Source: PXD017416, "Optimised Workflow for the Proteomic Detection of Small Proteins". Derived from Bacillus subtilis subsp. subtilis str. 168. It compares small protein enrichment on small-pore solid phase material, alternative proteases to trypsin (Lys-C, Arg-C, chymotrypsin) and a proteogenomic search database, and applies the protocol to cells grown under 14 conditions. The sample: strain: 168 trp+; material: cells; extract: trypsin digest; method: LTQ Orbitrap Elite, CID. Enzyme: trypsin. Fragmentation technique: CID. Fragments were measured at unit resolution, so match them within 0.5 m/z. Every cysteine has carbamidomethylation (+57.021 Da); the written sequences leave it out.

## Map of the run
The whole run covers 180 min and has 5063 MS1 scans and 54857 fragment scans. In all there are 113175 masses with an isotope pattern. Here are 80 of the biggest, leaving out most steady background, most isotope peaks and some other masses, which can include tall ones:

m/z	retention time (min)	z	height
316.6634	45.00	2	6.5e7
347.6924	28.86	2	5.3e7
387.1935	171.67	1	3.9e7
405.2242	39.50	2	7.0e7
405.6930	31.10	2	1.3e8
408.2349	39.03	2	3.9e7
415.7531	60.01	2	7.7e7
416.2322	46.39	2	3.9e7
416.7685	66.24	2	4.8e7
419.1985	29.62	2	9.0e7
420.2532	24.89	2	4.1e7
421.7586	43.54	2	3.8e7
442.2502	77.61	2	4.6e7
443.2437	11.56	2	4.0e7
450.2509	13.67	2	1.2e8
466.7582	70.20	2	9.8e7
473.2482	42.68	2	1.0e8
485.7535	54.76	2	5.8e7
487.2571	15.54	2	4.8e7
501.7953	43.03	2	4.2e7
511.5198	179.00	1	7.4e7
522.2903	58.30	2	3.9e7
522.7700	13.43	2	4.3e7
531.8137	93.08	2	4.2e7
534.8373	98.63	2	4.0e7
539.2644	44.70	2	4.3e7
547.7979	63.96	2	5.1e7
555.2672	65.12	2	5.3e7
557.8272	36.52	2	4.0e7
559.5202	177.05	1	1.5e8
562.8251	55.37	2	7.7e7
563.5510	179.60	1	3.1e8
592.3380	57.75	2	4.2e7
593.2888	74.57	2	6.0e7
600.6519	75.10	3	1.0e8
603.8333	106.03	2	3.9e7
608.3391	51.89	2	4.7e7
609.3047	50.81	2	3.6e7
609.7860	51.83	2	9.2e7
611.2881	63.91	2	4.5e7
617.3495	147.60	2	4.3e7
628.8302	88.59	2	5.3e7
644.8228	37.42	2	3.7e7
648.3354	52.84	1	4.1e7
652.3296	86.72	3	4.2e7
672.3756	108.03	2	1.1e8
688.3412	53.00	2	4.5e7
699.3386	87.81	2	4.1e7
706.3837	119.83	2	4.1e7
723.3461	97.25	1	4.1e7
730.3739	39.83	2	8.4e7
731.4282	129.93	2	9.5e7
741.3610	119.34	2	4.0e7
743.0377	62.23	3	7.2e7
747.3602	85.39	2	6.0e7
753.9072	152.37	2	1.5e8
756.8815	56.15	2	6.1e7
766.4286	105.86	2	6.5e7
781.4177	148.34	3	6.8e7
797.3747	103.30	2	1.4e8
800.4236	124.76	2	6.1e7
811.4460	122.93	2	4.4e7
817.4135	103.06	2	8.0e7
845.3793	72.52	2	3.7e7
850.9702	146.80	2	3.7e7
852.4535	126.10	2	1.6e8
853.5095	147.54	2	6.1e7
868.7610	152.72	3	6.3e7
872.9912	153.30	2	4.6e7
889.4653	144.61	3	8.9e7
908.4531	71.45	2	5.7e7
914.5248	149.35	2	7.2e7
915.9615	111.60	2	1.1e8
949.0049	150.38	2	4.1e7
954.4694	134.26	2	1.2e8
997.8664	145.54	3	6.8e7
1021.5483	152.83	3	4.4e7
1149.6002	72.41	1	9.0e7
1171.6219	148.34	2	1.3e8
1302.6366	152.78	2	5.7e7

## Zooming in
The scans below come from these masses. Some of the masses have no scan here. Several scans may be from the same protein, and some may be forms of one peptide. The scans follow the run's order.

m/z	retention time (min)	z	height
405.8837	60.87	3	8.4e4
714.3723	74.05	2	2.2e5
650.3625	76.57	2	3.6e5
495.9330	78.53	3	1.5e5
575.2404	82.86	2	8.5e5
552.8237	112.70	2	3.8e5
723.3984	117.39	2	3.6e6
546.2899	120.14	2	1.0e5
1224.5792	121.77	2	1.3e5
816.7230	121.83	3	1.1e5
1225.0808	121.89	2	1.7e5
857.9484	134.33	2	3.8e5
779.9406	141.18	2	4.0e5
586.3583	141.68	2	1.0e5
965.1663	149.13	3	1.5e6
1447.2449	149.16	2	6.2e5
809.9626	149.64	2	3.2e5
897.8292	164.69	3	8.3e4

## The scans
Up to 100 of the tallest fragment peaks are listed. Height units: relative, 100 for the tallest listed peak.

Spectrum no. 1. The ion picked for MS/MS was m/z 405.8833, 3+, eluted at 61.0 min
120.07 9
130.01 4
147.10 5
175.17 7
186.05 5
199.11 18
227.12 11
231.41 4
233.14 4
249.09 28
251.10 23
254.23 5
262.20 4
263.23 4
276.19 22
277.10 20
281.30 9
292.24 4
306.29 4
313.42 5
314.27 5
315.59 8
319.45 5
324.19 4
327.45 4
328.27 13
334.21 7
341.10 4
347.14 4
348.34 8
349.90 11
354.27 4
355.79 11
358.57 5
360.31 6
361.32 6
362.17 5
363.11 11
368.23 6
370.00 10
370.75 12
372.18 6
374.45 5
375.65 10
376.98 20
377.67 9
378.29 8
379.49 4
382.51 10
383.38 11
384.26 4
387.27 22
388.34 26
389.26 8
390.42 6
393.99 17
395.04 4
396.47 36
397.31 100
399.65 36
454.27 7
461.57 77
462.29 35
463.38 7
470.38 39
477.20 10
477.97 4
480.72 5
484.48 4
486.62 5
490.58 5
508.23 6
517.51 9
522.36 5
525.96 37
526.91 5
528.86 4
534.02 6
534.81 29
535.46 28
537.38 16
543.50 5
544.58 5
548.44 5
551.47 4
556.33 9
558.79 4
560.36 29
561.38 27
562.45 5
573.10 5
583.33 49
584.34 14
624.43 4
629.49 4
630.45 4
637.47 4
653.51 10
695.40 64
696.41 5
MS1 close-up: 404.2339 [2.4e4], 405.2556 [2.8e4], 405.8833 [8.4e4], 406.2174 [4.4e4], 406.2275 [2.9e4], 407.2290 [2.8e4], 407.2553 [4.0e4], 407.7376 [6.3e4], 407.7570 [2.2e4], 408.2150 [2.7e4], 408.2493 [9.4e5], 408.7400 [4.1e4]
Best candidate: FEQLHVSLDK, confident
Fragment matches: immonium F = 120.07, y1 = 147.10, a2 = 249.09, y2 = 262.20, y5^2+ = 281.30, b5^2+ = 328.27, y6^2+ = 349.90, b6^2+ = 377.67, b3-H2O = 387.27, y4 = 462.29, y4 isotope = 463.38, y8^2+ = 470.38, y9^2+ = 534.81

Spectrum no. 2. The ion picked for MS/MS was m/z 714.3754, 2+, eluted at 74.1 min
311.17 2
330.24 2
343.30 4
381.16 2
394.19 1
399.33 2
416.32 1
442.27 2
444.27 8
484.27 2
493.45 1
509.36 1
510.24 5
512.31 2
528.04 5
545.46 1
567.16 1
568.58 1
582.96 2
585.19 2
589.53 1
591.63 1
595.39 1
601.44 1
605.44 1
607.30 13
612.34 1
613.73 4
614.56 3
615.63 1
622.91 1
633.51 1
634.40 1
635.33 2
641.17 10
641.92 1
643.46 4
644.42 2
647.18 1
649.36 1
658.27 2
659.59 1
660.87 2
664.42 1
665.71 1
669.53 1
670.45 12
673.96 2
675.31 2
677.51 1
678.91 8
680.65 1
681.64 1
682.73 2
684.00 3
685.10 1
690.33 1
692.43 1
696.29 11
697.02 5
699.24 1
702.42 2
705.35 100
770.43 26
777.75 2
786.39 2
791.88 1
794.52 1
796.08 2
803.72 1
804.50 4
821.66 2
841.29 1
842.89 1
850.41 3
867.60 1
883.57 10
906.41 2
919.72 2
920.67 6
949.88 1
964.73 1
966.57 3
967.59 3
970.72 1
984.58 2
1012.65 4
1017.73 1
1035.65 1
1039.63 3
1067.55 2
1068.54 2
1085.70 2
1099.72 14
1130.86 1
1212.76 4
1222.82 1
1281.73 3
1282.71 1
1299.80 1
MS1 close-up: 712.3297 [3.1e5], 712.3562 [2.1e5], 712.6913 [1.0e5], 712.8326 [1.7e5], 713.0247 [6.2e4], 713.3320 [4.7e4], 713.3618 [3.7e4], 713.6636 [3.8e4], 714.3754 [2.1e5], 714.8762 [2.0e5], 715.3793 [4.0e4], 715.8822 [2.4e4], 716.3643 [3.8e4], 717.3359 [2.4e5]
Best candidate: QSISEIYYTPVK, confident
Fragment matches: y3 = 343.30, y4 = 444.27, y5 = 607.30, b6 = 658.27, prec-H2O^2+ = 705.35, y6 = 770.43, b7-NH3 = 804.50, y7 = 883.57, b8-H2O = 966.57, b8-NH3 = 967.59, b8 = 984.58, y8 = 1012.65, b9-H2O = 1067.55, b9-NH3 = 1068.54, y9 = 1099.72, y10 = 1212.76

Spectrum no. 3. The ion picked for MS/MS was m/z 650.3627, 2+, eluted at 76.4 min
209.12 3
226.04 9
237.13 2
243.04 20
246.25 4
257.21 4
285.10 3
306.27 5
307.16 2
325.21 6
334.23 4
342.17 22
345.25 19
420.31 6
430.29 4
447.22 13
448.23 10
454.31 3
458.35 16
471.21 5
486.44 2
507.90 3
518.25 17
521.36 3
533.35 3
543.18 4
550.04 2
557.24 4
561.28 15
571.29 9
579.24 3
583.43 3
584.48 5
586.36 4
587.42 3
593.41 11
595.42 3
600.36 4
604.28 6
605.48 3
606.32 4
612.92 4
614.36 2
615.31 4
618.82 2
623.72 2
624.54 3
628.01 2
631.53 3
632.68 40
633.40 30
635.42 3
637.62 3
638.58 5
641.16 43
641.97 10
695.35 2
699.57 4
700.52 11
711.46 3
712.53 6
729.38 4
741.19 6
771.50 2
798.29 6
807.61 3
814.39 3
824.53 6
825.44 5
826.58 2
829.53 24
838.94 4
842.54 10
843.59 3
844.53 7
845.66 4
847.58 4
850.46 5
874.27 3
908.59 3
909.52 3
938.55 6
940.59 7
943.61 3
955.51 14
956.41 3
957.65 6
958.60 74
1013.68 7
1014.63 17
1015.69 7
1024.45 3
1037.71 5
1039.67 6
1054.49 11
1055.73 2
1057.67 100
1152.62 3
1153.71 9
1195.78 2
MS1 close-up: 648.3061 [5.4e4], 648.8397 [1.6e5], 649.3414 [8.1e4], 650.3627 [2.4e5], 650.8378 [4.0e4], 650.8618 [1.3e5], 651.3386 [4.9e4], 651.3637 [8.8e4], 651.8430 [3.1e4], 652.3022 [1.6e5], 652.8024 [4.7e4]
Best candidate: NQVEEELIVVK, confident
Fragment matches: b2-NH3 = 226.04, b2 = 243.04, y2 = 246.25, b3-NH3 = 325.21, b3 = 342.17, y3 = 345.25, b4-NH3 = 454.31, y4 = 458.35, b4 = 471.21, y10^2+ = 593.41, b5 = 600.36, prec-H2O^2+ = 641.16, y6 = 700.52, b6 = 729.38, y7 = 829.53, b7 = 842.54, b7 isotope = 843.59, b8-NH3 = 938.55, y8-H2O = 940.59, b8 = 955.51, b8 isotope = 956.41, y8 = 958.60, y9-H2O = 1039.67, b9 = 1054.49, y9 = 1057.67, b10 = 1153.71

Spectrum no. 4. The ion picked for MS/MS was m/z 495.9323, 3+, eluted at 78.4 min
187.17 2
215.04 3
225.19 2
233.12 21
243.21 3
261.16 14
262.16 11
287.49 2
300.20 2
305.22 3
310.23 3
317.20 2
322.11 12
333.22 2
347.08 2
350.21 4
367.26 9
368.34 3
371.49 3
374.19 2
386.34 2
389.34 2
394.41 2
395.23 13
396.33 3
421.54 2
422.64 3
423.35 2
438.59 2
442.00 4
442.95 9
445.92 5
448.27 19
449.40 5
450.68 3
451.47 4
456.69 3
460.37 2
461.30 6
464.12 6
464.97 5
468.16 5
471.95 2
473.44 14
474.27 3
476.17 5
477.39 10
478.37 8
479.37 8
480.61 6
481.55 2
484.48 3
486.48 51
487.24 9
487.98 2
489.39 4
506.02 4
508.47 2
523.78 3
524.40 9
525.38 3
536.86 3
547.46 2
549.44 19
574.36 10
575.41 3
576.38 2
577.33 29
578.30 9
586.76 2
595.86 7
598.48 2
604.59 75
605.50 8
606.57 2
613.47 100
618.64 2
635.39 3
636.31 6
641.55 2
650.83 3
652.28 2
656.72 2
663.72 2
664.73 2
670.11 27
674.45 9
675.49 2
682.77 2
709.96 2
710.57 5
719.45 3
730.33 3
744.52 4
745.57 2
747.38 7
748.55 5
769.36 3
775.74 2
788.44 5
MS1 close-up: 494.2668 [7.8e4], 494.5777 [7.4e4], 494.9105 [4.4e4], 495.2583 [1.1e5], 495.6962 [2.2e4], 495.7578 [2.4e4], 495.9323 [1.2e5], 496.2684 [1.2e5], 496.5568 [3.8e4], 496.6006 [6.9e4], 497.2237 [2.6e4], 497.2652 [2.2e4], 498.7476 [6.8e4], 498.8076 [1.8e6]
Best candidate: FLQSHEGILQWK, confident
Fragment matches: a2 = 233.12, b2 = 261.16, y2 = 333.22, b3 = 389.34, y3 = 461.30, y9^2+ = 549.44, y4 = 574.36, y4 isotope = 575.41, b10^2+ = 577.33, y10-H2O^2+ = 604.59, y10^2+ or b5 = 613.47, y11^2+ = 670.11, y6 = 744.52, y6 isotope = 745.57

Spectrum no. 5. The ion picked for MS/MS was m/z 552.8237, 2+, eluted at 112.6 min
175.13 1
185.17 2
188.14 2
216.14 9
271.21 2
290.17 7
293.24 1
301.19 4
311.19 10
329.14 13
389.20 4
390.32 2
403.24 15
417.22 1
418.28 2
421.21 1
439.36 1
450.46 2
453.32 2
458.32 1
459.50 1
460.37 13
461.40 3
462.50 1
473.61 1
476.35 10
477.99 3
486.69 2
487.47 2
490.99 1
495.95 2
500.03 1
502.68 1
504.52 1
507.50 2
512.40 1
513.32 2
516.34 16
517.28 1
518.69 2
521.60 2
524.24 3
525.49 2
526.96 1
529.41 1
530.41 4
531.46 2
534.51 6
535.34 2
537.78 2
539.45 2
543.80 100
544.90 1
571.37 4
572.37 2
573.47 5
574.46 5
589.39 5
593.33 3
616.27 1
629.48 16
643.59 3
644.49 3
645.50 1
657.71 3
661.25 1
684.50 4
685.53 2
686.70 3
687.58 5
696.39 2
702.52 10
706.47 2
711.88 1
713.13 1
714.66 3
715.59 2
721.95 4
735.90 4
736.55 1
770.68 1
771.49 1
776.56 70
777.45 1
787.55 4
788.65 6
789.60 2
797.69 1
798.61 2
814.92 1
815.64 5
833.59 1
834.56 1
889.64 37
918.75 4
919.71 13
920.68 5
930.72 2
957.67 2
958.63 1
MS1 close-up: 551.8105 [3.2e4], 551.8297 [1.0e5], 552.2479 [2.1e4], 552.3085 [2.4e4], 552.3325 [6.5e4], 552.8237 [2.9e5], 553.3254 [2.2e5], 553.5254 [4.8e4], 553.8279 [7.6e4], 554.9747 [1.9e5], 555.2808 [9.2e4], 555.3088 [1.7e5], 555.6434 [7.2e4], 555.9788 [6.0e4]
Best candidate: NTIFLLIDR, confident
Fragment matches: b2 = 216.14, y2 = 290.17, a3 = 301.19, b3-H2O = 311.19, b3 = 329.14, y3 = 403.24, b4 = 476.35, y8^2+ = 495.95, y4 = 516.34, y4 isotope = 517.28, prec-H2O^2+ = 543.80, b5-H2O = 571.37, b5 = 589.39, y5 = 629.48, b6-H2O = 684.50, b6 = 702.52, y6 = 776.56, y6 isotope = 777.45, a7 = 787.55, b7 = 815.64, y7 = 889.64

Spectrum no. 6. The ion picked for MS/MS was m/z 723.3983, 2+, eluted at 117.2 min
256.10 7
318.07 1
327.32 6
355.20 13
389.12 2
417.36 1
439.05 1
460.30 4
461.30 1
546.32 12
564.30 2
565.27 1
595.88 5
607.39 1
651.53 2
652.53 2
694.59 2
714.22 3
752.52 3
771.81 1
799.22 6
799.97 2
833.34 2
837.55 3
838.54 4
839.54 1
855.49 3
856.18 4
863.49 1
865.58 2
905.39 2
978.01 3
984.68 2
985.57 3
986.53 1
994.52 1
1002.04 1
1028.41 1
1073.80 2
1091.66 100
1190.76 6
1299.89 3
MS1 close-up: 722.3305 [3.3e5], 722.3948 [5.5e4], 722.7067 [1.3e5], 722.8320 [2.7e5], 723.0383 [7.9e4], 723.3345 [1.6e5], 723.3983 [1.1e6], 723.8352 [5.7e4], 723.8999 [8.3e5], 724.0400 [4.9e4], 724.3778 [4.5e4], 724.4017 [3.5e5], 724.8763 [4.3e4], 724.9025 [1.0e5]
Best candidate: AAIVPELTDEFIK, confident
Fragment matches: b3 = 256.10, a4 = 327.32, b4 = 355.20, y9^2+ = 546.32, y10^2+ = 595.88, y5 = 651.53, y6 = 752.52, y7 = 865.58, y9 = 1091.66, y10 = 1190.76, b12 = 1299.89

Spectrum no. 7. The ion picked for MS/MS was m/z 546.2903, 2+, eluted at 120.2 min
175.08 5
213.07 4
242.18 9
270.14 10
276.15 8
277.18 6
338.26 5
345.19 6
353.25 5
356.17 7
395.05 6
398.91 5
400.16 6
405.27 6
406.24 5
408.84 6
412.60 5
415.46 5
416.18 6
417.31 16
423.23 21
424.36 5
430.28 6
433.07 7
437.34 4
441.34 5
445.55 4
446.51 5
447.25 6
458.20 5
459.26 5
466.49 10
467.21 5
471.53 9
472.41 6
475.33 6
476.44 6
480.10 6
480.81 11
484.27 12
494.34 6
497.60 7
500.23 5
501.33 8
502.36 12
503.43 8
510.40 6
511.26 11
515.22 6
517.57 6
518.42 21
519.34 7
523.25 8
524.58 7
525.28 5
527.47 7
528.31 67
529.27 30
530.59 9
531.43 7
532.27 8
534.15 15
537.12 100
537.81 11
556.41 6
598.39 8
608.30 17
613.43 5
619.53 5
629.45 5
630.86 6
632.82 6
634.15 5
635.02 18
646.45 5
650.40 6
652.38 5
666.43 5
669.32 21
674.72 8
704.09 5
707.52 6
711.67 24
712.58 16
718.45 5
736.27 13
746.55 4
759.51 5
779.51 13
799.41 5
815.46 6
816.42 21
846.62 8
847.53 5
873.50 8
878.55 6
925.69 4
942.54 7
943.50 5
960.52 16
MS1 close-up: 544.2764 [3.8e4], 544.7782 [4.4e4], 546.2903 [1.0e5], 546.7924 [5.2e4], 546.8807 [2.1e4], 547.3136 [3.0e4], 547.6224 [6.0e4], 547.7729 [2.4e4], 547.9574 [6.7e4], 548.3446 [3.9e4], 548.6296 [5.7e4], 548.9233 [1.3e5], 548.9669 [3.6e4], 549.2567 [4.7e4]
Best candidate: ELIQNAFGSL, confident
Fragment matches: y3 = 276.15, b3-H2O = 338.26, b3 = 356.17, y4 = 423.23, y4 isotope = 424.36, b4-NH3 = 467.21, b4 = 484.27, y5 = 494.34, prec-H2O^2+ = 537.12, b5 = 598.39, y6 = 608.30, b6-NH3 = 652.38, b6 = 669.32, y7 = 736.27, b7-NH3 = 799.41, b7 = 816.42, b8 = 873.50, b9-H2O = 942.54, b9 = 960.52

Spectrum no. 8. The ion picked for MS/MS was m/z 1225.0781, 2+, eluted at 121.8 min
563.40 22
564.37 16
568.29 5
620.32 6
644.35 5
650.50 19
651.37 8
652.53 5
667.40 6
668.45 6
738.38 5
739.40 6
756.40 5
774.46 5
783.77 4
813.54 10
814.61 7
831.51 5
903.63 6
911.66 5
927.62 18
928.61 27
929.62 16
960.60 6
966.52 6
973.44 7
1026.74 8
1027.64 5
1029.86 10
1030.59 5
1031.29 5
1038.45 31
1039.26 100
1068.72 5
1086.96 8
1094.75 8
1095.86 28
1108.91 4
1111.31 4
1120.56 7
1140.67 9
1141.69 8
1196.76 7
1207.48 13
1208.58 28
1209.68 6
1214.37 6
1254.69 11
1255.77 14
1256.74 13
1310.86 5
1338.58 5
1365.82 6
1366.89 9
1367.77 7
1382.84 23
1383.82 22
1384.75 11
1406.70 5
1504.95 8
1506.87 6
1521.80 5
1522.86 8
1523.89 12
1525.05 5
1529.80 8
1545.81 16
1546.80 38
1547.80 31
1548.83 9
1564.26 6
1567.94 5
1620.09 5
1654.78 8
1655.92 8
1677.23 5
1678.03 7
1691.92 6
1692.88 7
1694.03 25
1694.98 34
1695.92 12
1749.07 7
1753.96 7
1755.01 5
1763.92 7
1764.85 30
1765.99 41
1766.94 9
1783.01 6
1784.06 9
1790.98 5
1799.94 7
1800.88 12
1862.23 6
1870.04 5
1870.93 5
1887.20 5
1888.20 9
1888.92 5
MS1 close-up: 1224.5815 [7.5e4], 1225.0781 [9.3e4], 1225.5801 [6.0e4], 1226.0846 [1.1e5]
Best candidate: EMLPDVAFYQNN(+0.98)VNYSPTFAK, possible; EMLPDVAFYQN(+0.98)NVNYSPTFAK, unlikely; EMLPDVAFYQNNVN(+0.98)YSPTFAK, unlikely; EMLPDVAFYQ(+0.98)NNVNYSPTFAK, unlikely
Fragment matches for the first candidate: y5 = 563.40, b5-H2O = 568.29, y6 = 650.50, y6 isotope = 651.37, b6-H2O = 667.40, b7 = 756.40, y7 = 813.54, y7 isotope = 814.61, b8 = 903.63, y8 = 927.62, y9 = 1026.74, y9 isotope = 1027.64, y18-H2O^2+ = 1029.86, y18^2+ = 1038.45, y10 = 1141.69, y11 = 1255.77, y11 isotope = 1256.74, y12-H2O = 1365.82, y12 = 1383.82, y12 isotope = 1384.75, b12-NH3 = 1406.70, b13-H2O = 1504.95, b13 = 1522.86, y13-NH3 = 1529.80, y13 = 1546.80, y13 isotope = 1547.80, y14 = 1694.03, y15 = 1764.85, y15 isotope = 1765.99, b15-NH3 = 1783.01, b15 = 1799.94, b16-NH3 = 1870.04, b16-NH3 isotope = 1870.93

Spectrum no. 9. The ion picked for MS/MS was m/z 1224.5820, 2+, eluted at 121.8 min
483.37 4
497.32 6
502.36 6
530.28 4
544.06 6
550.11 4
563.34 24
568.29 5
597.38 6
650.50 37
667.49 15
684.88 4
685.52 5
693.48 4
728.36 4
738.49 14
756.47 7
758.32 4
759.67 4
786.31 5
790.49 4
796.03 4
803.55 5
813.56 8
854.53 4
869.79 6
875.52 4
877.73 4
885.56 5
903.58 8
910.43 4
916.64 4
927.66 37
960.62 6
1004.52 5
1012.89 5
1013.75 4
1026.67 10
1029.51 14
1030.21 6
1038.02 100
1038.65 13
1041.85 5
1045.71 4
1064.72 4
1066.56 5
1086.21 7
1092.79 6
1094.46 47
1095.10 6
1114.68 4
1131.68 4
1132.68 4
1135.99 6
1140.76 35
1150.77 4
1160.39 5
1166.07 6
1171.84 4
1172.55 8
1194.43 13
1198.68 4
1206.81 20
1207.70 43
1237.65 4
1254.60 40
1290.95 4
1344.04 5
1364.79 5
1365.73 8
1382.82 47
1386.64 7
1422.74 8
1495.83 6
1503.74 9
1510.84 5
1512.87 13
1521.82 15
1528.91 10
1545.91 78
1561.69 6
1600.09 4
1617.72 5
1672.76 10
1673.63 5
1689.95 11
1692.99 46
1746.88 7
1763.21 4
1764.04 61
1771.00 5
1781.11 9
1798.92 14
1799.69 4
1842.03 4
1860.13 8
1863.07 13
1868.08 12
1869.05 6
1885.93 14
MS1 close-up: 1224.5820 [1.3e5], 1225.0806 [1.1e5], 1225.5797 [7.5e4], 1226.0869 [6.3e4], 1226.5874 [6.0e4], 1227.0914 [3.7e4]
Best candidate: EMLPDVAFYQNNVNYSPTFAK, confident
Fragment matches: y5 = 563.34, b5-H2O = 568.29, y6 = 650.50, b6-H2O = 667.49, b6 = 685.52, b7-H2O = 738.49, b7 = 756.47, y7 = 813.56, a8 = 875.52, b8-H2O = 885.56, b8 = 903.58, y8 = 927.66, y9 = 1026.67, y18^2+ = 1038.02, a9 = 1038.65, b9 = 1066.56, y19^2+ = 1094.46, y10 = 1140.76, y11-NH3 = 1237.65, y11 = 1254.60, y12-H2O = 1364.79, y12-NH3 = 1365.73, y12 = 1382.82, b12 = 1422.74, b13-H2O = 1503.74, b13 = 1521.82, y13-NH3 = 1528.91, y13 = 1545.91, y14 = 1692.99, y15-NH3 = 1746.88, y15 = 1764.04, a15 = 1771.00, b15 = 1798.92, y16 = 1863.07, b16-H2O = 1868.08, b16 = 1885.93

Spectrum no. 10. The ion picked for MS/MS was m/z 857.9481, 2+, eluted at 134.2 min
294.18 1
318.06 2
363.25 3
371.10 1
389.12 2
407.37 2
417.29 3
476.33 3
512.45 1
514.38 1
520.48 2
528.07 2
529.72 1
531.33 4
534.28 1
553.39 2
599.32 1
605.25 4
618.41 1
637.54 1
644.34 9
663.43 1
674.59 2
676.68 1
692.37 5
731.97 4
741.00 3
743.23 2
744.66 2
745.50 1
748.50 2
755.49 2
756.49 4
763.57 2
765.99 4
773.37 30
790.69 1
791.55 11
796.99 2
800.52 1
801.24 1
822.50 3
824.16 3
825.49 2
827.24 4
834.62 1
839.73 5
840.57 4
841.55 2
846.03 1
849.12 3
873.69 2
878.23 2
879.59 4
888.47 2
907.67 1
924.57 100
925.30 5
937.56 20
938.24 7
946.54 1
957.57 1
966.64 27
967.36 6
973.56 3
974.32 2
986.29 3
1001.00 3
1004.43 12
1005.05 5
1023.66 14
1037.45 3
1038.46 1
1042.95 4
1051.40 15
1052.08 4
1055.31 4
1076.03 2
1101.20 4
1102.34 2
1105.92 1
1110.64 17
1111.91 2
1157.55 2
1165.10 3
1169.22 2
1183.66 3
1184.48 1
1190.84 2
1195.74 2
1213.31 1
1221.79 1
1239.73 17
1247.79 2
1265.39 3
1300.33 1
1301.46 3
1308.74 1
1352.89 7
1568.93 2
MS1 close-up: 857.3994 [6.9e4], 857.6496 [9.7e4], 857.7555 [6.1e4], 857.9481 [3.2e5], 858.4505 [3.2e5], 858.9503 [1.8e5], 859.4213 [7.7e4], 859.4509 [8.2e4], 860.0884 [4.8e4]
Best candidate: AYQIESVPCFLLFK, confident
Fragment matches: b3 = 363.25, b4 = 476.33, y4 = 520.48, b5 = 605.25, b6 = 692.37, y12-H2O^2+ = 731.97, y12^2+ = 741.00, b7-H2O = 773.37, b7 = 791.55, y13^2+ = 822.50, prec-H2O^2+ = 849.12, y7 = 924.57, y8 = 1023.66, y9 = 1110.64, y10 = 1239.73, y11 = 1352.89

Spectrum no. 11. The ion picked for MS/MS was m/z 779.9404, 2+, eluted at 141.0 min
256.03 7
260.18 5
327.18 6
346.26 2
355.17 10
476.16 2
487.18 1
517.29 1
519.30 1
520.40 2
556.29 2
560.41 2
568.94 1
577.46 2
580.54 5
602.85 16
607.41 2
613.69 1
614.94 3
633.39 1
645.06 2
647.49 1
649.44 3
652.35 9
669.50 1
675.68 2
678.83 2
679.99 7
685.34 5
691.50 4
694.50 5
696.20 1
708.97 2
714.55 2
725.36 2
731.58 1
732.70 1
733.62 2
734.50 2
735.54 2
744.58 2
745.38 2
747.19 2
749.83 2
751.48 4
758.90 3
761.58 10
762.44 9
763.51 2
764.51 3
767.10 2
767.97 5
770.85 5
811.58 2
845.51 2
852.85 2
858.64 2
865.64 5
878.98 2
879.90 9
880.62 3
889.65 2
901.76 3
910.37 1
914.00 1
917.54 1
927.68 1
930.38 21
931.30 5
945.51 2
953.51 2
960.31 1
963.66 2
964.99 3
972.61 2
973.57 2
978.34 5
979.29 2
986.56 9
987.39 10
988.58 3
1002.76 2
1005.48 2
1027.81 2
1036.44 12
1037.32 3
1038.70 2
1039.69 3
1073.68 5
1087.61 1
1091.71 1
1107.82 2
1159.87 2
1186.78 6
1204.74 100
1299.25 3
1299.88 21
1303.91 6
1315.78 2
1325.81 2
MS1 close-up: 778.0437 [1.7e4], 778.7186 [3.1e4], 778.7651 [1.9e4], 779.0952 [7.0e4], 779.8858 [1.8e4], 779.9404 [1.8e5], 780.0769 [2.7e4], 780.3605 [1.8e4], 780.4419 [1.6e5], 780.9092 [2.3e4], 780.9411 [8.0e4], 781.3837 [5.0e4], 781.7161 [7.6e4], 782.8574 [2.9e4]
Compared with scan 6, this peptide measures about 113.08 Da heavier. The peaks in common include that scan's b4 and b12. Shifted by that mass, divided by the ion's charge: that scan's y5 to 764.51 (y6 here), y6 to 865.64 (y7 here), y9 to 1204.74 (y10 here), y9^2+ to 602.85 (y10^2+ here), y10 to 1303.91 (y11 here).
Best candidate: AAIVPELTDEFIKL, confident
Fragment matches: y2 = 260.18, a4 = 327.18, b4 = 355.17, y4 = 520.40, y10^2+ = 602.85, y5 = 649.44, y11^2+ = 652.35, b7 = 694.50, y12^2+ = 708.97, y6 = 764.51, y7 = 865.64, b10 = 1039.69, y9 = 1107.82, y10 = 1204.74, b12 = 1299.88, y11 = 1303.91

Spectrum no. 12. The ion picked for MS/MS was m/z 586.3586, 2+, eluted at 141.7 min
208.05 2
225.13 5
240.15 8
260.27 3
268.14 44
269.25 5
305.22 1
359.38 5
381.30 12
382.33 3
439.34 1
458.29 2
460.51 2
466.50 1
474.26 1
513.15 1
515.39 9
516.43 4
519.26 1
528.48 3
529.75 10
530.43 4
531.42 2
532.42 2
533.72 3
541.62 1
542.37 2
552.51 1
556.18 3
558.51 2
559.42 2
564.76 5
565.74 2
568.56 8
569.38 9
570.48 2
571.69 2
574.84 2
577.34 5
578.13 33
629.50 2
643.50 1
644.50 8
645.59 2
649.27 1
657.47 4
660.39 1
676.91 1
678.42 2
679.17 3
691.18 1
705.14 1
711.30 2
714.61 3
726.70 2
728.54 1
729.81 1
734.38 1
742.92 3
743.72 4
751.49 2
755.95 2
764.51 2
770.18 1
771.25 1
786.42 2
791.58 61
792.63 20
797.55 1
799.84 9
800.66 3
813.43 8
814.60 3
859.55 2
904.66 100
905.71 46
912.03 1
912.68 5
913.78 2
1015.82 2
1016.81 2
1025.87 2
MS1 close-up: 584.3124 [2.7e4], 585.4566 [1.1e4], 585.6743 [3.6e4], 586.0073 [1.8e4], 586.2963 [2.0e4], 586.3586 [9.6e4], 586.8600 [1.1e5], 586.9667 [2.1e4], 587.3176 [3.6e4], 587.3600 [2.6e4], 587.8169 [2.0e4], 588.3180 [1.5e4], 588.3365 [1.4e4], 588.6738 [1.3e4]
Best candidate: NLMRQRLLK, possible
Fragment matches: y2 = 260.27, b3 = 359.38, b4 = 515.39, b4 isotope = 516.43, y8^2+ or y4 = 529.75, y5 = 657.47, b6 = 799.84, b6 isotope = 800.66, b7 = 912.68, b7 isotope = 913.78, b8 = 1025.87

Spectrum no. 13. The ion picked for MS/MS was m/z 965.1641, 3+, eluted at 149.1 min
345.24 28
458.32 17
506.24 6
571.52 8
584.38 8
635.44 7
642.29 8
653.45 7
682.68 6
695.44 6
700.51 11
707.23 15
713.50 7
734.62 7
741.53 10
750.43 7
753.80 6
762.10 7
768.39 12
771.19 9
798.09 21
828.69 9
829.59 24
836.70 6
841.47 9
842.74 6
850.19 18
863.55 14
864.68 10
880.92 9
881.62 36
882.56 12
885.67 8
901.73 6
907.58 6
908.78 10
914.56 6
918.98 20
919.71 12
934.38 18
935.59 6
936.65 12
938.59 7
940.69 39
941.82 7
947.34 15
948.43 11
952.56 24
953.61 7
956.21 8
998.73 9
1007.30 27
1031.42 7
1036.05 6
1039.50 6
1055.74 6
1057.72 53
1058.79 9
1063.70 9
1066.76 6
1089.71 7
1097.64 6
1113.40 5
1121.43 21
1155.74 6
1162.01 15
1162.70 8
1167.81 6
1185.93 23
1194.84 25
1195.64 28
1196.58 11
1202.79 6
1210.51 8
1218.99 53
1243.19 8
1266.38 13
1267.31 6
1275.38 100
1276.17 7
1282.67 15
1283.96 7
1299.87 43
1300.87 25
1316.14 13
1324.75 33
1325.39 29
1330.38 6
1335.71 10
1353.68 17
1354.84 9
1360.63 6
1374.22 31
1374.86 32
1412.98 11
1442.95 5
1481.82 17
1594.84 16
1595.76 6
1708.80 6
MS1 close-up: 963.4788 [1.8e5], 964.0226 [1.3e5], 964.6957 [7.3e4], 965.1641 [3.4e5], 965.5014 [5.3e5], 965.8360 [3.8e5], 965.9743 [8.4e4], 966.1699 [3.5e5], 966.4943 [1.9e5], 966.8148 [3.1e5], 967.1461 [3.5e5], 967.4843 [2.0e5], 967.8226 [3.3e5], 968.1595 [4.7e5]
Against scan 3, this peptide measures about 1593.76 Da heavier. The peaks in common include that scan's y3, y4, y6, y7 and y9.
Best candidate: YASALFDIANESAQLNQVEEELIVVK, confident
Fragment matches: y3 = 345.24, y4 = 458.32, b5 = 506.24, y5 = 571.52, b6-H2O = 635.44, b6 = 653.45, y6 = 700.51, y12^2+ = 707.23, b14^2+ = 741.53, b7-H2O = 750.43, y13-H2O^2+ = 762.10, b7 = 768.39, y13^2+ = 771.19, y7 = 829.59, y15^2+ = 850.19, b8-H2O = 863.55, b8 = 881.62, b8 isotope = 882.56, y16^2+ = 914.56, b17^2+ = 918.98, y8-H2O = 940.69, y8-H2O isotope = 941.82, b9 = 952.56, b9 isotope = 953.61, y18^2+ = 1007.30, y9 = 1057.72, y9 isotope = 1058.79, y19^2+ = 1063.70, b10 = 1066.76, b20^2+ = 1097.64, y20^2+ = 1121.43, b21^2+ = 1162.01, y10 or y21-H2O^2+ = 1185.93, y21^2+ = 1194.84, b11 = 1195.64, b11 isotope = 1196.58, b22^2+ = 1218.99, b23-H2O^2+ = 1266.38, b23^2+ = 1275.38, b12 = 1282.67, y11 = 1299.87, y11 isotope = 1300.87, b24^2+ = 1324.75, y24^2+ = 1330.38, b13-H2O = 1335.71, b13 = 1353.68, b13 isotope = 1354.84, b25^2+ = 1374.22, y12 = 1412.98, b14 = 1481.82, b15 = 1594.84, b15 isotope = 1595.76, b16 = 1708.80

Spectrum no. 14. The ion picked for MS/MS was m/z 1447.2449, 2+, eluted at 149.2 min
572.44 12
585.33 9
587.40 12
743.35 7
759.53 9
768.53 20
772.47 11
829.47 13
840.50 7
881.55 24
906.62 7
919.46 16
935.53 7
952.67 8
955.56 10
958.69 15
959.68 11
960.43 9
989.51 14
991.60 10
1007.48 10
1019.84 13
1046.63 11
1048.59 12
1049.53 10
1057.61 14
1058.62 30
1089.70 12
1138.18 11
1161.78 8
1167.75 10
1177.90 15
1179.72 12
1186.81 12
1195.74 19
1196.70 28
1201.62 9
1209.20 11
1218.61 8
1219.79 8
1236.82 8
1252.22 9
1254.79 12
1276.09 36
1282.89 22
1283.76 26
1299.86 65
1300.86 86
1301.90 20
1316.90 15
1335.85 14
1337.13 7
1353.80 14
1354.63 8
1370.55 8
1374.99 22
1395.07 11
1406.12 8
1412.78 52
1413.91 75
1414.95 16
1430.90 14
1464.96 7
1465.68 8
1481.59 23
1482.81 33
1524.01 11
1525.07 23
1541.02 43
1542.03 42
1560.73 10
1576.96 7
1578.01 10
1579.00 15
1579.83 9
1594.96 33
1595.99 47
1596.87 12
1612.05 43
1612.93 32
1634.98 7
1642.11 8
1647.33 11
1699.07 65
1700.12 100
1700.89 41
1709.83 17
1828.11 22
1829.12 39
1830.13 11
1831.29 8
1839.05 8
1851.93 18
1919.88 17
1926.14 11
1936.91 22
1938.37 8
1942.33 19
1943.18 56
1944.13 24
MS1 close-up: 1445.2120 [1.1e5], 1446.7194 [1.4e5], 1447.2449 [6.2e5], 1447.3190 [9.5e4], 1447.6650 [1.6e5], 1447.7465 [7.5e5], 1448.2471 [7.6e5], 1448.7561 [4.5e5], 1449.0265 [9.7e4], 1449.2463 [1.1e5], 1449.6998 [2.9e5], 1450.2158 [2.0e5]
Same neutral mass as scan 13, in a different charge state and at about the same time. Shared peaks include that scan's b8, b9, b11, b13, b15, y9, y11 and y12.
Best candidate: YASALFDIANESAQLNQVEEELIVVK, probable
Fragment matches: b7 = 768.53, b8 = 881.55, b9-NH3 = 935.53, b9 = 952.67, y8 = 958.69, y8 isotope = 959.68, b10-H2O = 1048.59, y9 = 1057.61, y10-H2O or a11 = 1167.75, b11 = 1195.74, a12 = 1254.79, y11-NH3 or b12 = 1282.89, y11 = 1299.86, b13 = 1353.80, b13 isotope = 1354.63, y12 = 1412.78, b14-NH3 = 1464.96, y13 = 1541.02, y13 isotope = 1542.03, b15-H2O = 1576.96, b15 = 1594.96, y14 = 1612.05, y14 isotope = 1612.93, y15 = 1699.07, y16 = 1828.11

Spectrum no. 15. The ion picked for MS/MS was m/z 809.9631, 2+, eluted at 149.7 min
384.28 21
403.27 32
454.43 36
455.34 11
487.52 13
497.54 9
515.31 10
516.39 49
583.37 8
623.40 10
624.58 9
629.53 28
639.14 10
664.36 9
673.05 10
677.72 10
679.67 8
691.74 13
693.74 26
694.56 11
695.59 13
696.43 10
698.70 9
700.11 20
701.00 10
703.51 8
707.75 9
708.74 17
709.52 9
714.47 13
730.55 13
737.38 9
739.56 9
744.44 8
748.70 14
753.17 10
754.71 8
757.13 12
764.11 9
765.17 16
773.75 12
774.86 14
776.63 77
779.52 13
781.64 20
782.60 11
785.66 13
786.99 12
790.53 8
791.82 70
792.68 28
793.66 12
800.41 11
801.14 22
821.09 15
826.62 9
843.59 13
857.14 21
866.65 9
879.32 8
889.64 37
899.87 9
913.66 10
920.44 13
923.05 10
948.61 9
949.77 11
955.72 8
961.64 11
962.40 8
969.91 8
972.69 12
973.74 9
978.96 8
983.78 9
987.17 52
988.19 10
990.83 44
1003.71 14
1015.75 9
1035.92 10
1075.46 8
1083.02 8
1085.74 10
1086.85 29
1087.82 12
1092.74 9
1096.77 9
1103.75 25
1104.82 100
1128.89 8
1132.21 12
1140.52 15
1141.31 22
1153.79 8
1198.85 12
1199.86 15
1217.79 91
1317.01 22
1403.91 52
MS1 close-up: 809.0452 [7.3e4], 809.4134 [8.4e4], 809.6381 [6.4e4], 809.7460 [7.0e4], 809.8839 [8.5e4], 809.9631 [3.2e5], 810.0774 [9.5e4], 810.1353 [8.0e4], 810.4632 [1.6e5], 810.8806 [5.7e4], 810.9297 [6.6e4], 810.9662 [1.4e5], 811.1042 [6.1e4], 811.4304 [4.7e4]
Against scan 5, the neutral mass is about 514.28 Da heavier. Shared peaks include that scan's y3, y4, y6 and y7. Moved by the same mass: that scan's b2 to 730.55 (b7 here), b3 to 843.59 (b8 here), b5 to 1103.75 (b10 here).
Best candidate: SQSVLNTIFLLIDR, confident
Fragment matches: b4-H2O = 384.28, y3 = 403.27, b5-H2O = 497.54, b5 = 515.31, y4 = 516.39, y5 or b6 = 629.53, b7 = 730.55, y6 = 776.63, prec-H2O^2+ = 801.14, b8-NH3 = 826.62, b8 = 843.59, y7 = 889.64, b9-H2O or y8-H2O = 972.69, y8 = 990.83, b10-H2O = 1085.74, b10 = 1103.75, y9 = 1104.82, b11-H2O = 1198.85, b11-NH3 or y10-H2O = 1199.86, y10 = 1217.79, y11 = 1317.01, y12 = 1403.91

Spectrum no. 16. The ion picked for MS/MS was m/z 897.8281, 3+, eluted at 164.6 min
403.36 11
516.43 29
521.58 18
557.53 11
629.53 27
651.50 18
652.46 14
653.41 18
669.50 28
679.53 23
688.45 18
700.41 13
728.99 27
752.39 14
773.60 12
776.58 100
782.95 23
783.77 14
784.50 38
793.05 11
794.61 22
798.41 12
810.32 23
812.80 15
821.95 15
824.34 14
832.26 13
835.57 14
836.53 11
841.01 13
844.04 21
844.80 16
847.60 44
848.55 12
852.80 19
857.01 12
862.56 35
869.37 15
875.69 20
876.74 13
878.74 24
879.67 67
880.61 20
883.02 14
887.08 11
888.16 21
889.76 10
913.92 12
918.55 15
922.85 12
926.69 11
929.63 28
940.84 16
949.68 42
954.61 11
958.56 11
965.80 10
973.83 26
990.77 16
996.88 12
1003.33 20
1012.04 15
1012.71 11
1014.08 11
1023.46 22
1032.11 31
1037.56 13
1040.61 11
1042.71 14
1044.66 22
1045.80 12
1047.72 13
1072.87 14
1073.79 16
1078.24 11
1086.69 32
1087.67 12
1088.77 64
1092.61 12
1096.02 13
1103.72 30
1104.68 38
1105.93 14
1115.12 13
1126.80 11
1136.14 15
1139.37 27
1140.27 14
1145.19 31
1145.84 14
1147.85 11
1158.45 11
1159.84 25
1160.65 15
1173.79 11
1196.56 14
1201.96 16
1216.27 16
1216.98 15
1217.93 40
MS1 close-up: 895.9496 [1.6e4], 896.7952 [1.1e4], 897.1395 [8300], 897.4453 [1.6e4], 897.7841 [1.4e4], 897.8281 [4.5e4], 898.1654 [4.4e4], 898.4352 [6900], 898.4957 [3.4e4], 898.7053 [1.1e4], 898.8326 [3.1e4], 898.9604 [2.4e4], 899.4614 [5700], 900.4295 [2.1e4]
Against scan 15, this peptide measures about 1072.55 Da heavier. Recurring here: scan 15's y3, y4, y6, y7, y8 and y10.
Best candidate: ELIQNAFGSLSQSVLNTIFLLIDR, confident
Fragment matches: y3 = 403.36, y4 = 516.43, y5 = 629.53, b6-H2O = 651.50, b6 = 669.50, b13^2+ = 688.45, y6 = 776.58, b15^2+ = 794.61, y14^2+ = 810.32, y7 = 889.76, b18-H2O^2+ = 949.68, y8 = 990.77, b19^2+ = 1032.11, y19^2+ = 1047.72, y9-H2O = 1086.69, y9-H2O isotope = 1087.67, b20^2+ = 1088.77, y9 or y20^2+ = 1104.68, b21^2+ = 1145.19, b22^2+ = 1201.96, y10 = 1217.93

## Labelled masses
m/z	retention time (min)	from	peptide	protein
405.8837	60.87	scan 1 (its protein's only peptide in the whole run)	FEQLHVSLDK	yisX (rests on one peptide)
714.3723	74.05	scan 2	QSISEIYYTPVK	divIB
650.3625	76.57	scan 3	NQVEEELIVVK	atpH
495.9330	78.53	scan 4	FLQSHEGILQWK	yhaQ
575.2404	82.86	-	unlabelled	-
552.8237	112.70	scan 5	NTIFLLIDR	atpH
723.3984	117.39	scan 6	AAIVPELTDEFIK	atpH
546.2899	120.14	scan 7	ELIQNAFGSL	atpH
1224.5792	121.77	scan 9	EMLPDVAFYQNNVNYSPTFAK	yusE
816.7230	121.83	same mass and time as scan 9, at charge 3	EMLPDVAFYQNNVNYSPTFAK	yusE
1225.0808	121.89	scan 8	EMLPDVAFYQNN(+0.98)VNYSPTFAK (site uncertain)	yusE
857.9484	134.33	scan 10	AYQIESVPCFLLFK	yusE
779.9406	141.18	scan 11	AAIVPELTDEFIKL	atpH
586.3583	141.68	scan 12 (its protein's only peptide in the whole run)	NLMRQRLLK (uncertain)	Uncharacterized protein (A0AAP1E3K0), if the peptide is right (rests on one peptide)
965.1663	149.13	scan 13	YASALFDIANESAQLNQVEEELIVVK	atpH
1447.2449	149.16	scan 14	YASALFDIANESAQLNQVEEELIVVK	atpH
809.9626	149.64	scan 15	SQSVLNTIFLLIDR	atpH
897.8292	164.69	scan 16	ELIQNAFGSLSQSVLNTIFLLIDR	atpH

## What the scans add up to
- Scans 3, 5, 6, 7, 11, 13, 14, 15 and 16: 8 peptides of ATP synthase subunit delta (atpH, P37811). These scans cover residues 10-35, 60-83 and 86-99 of its 181 residues.
- Scans 8, 9 and 10: 2 peptides of Thioredoxin-like protein YusE (yusE, O32171). These scans cover residues 41-75 of its 106 residues.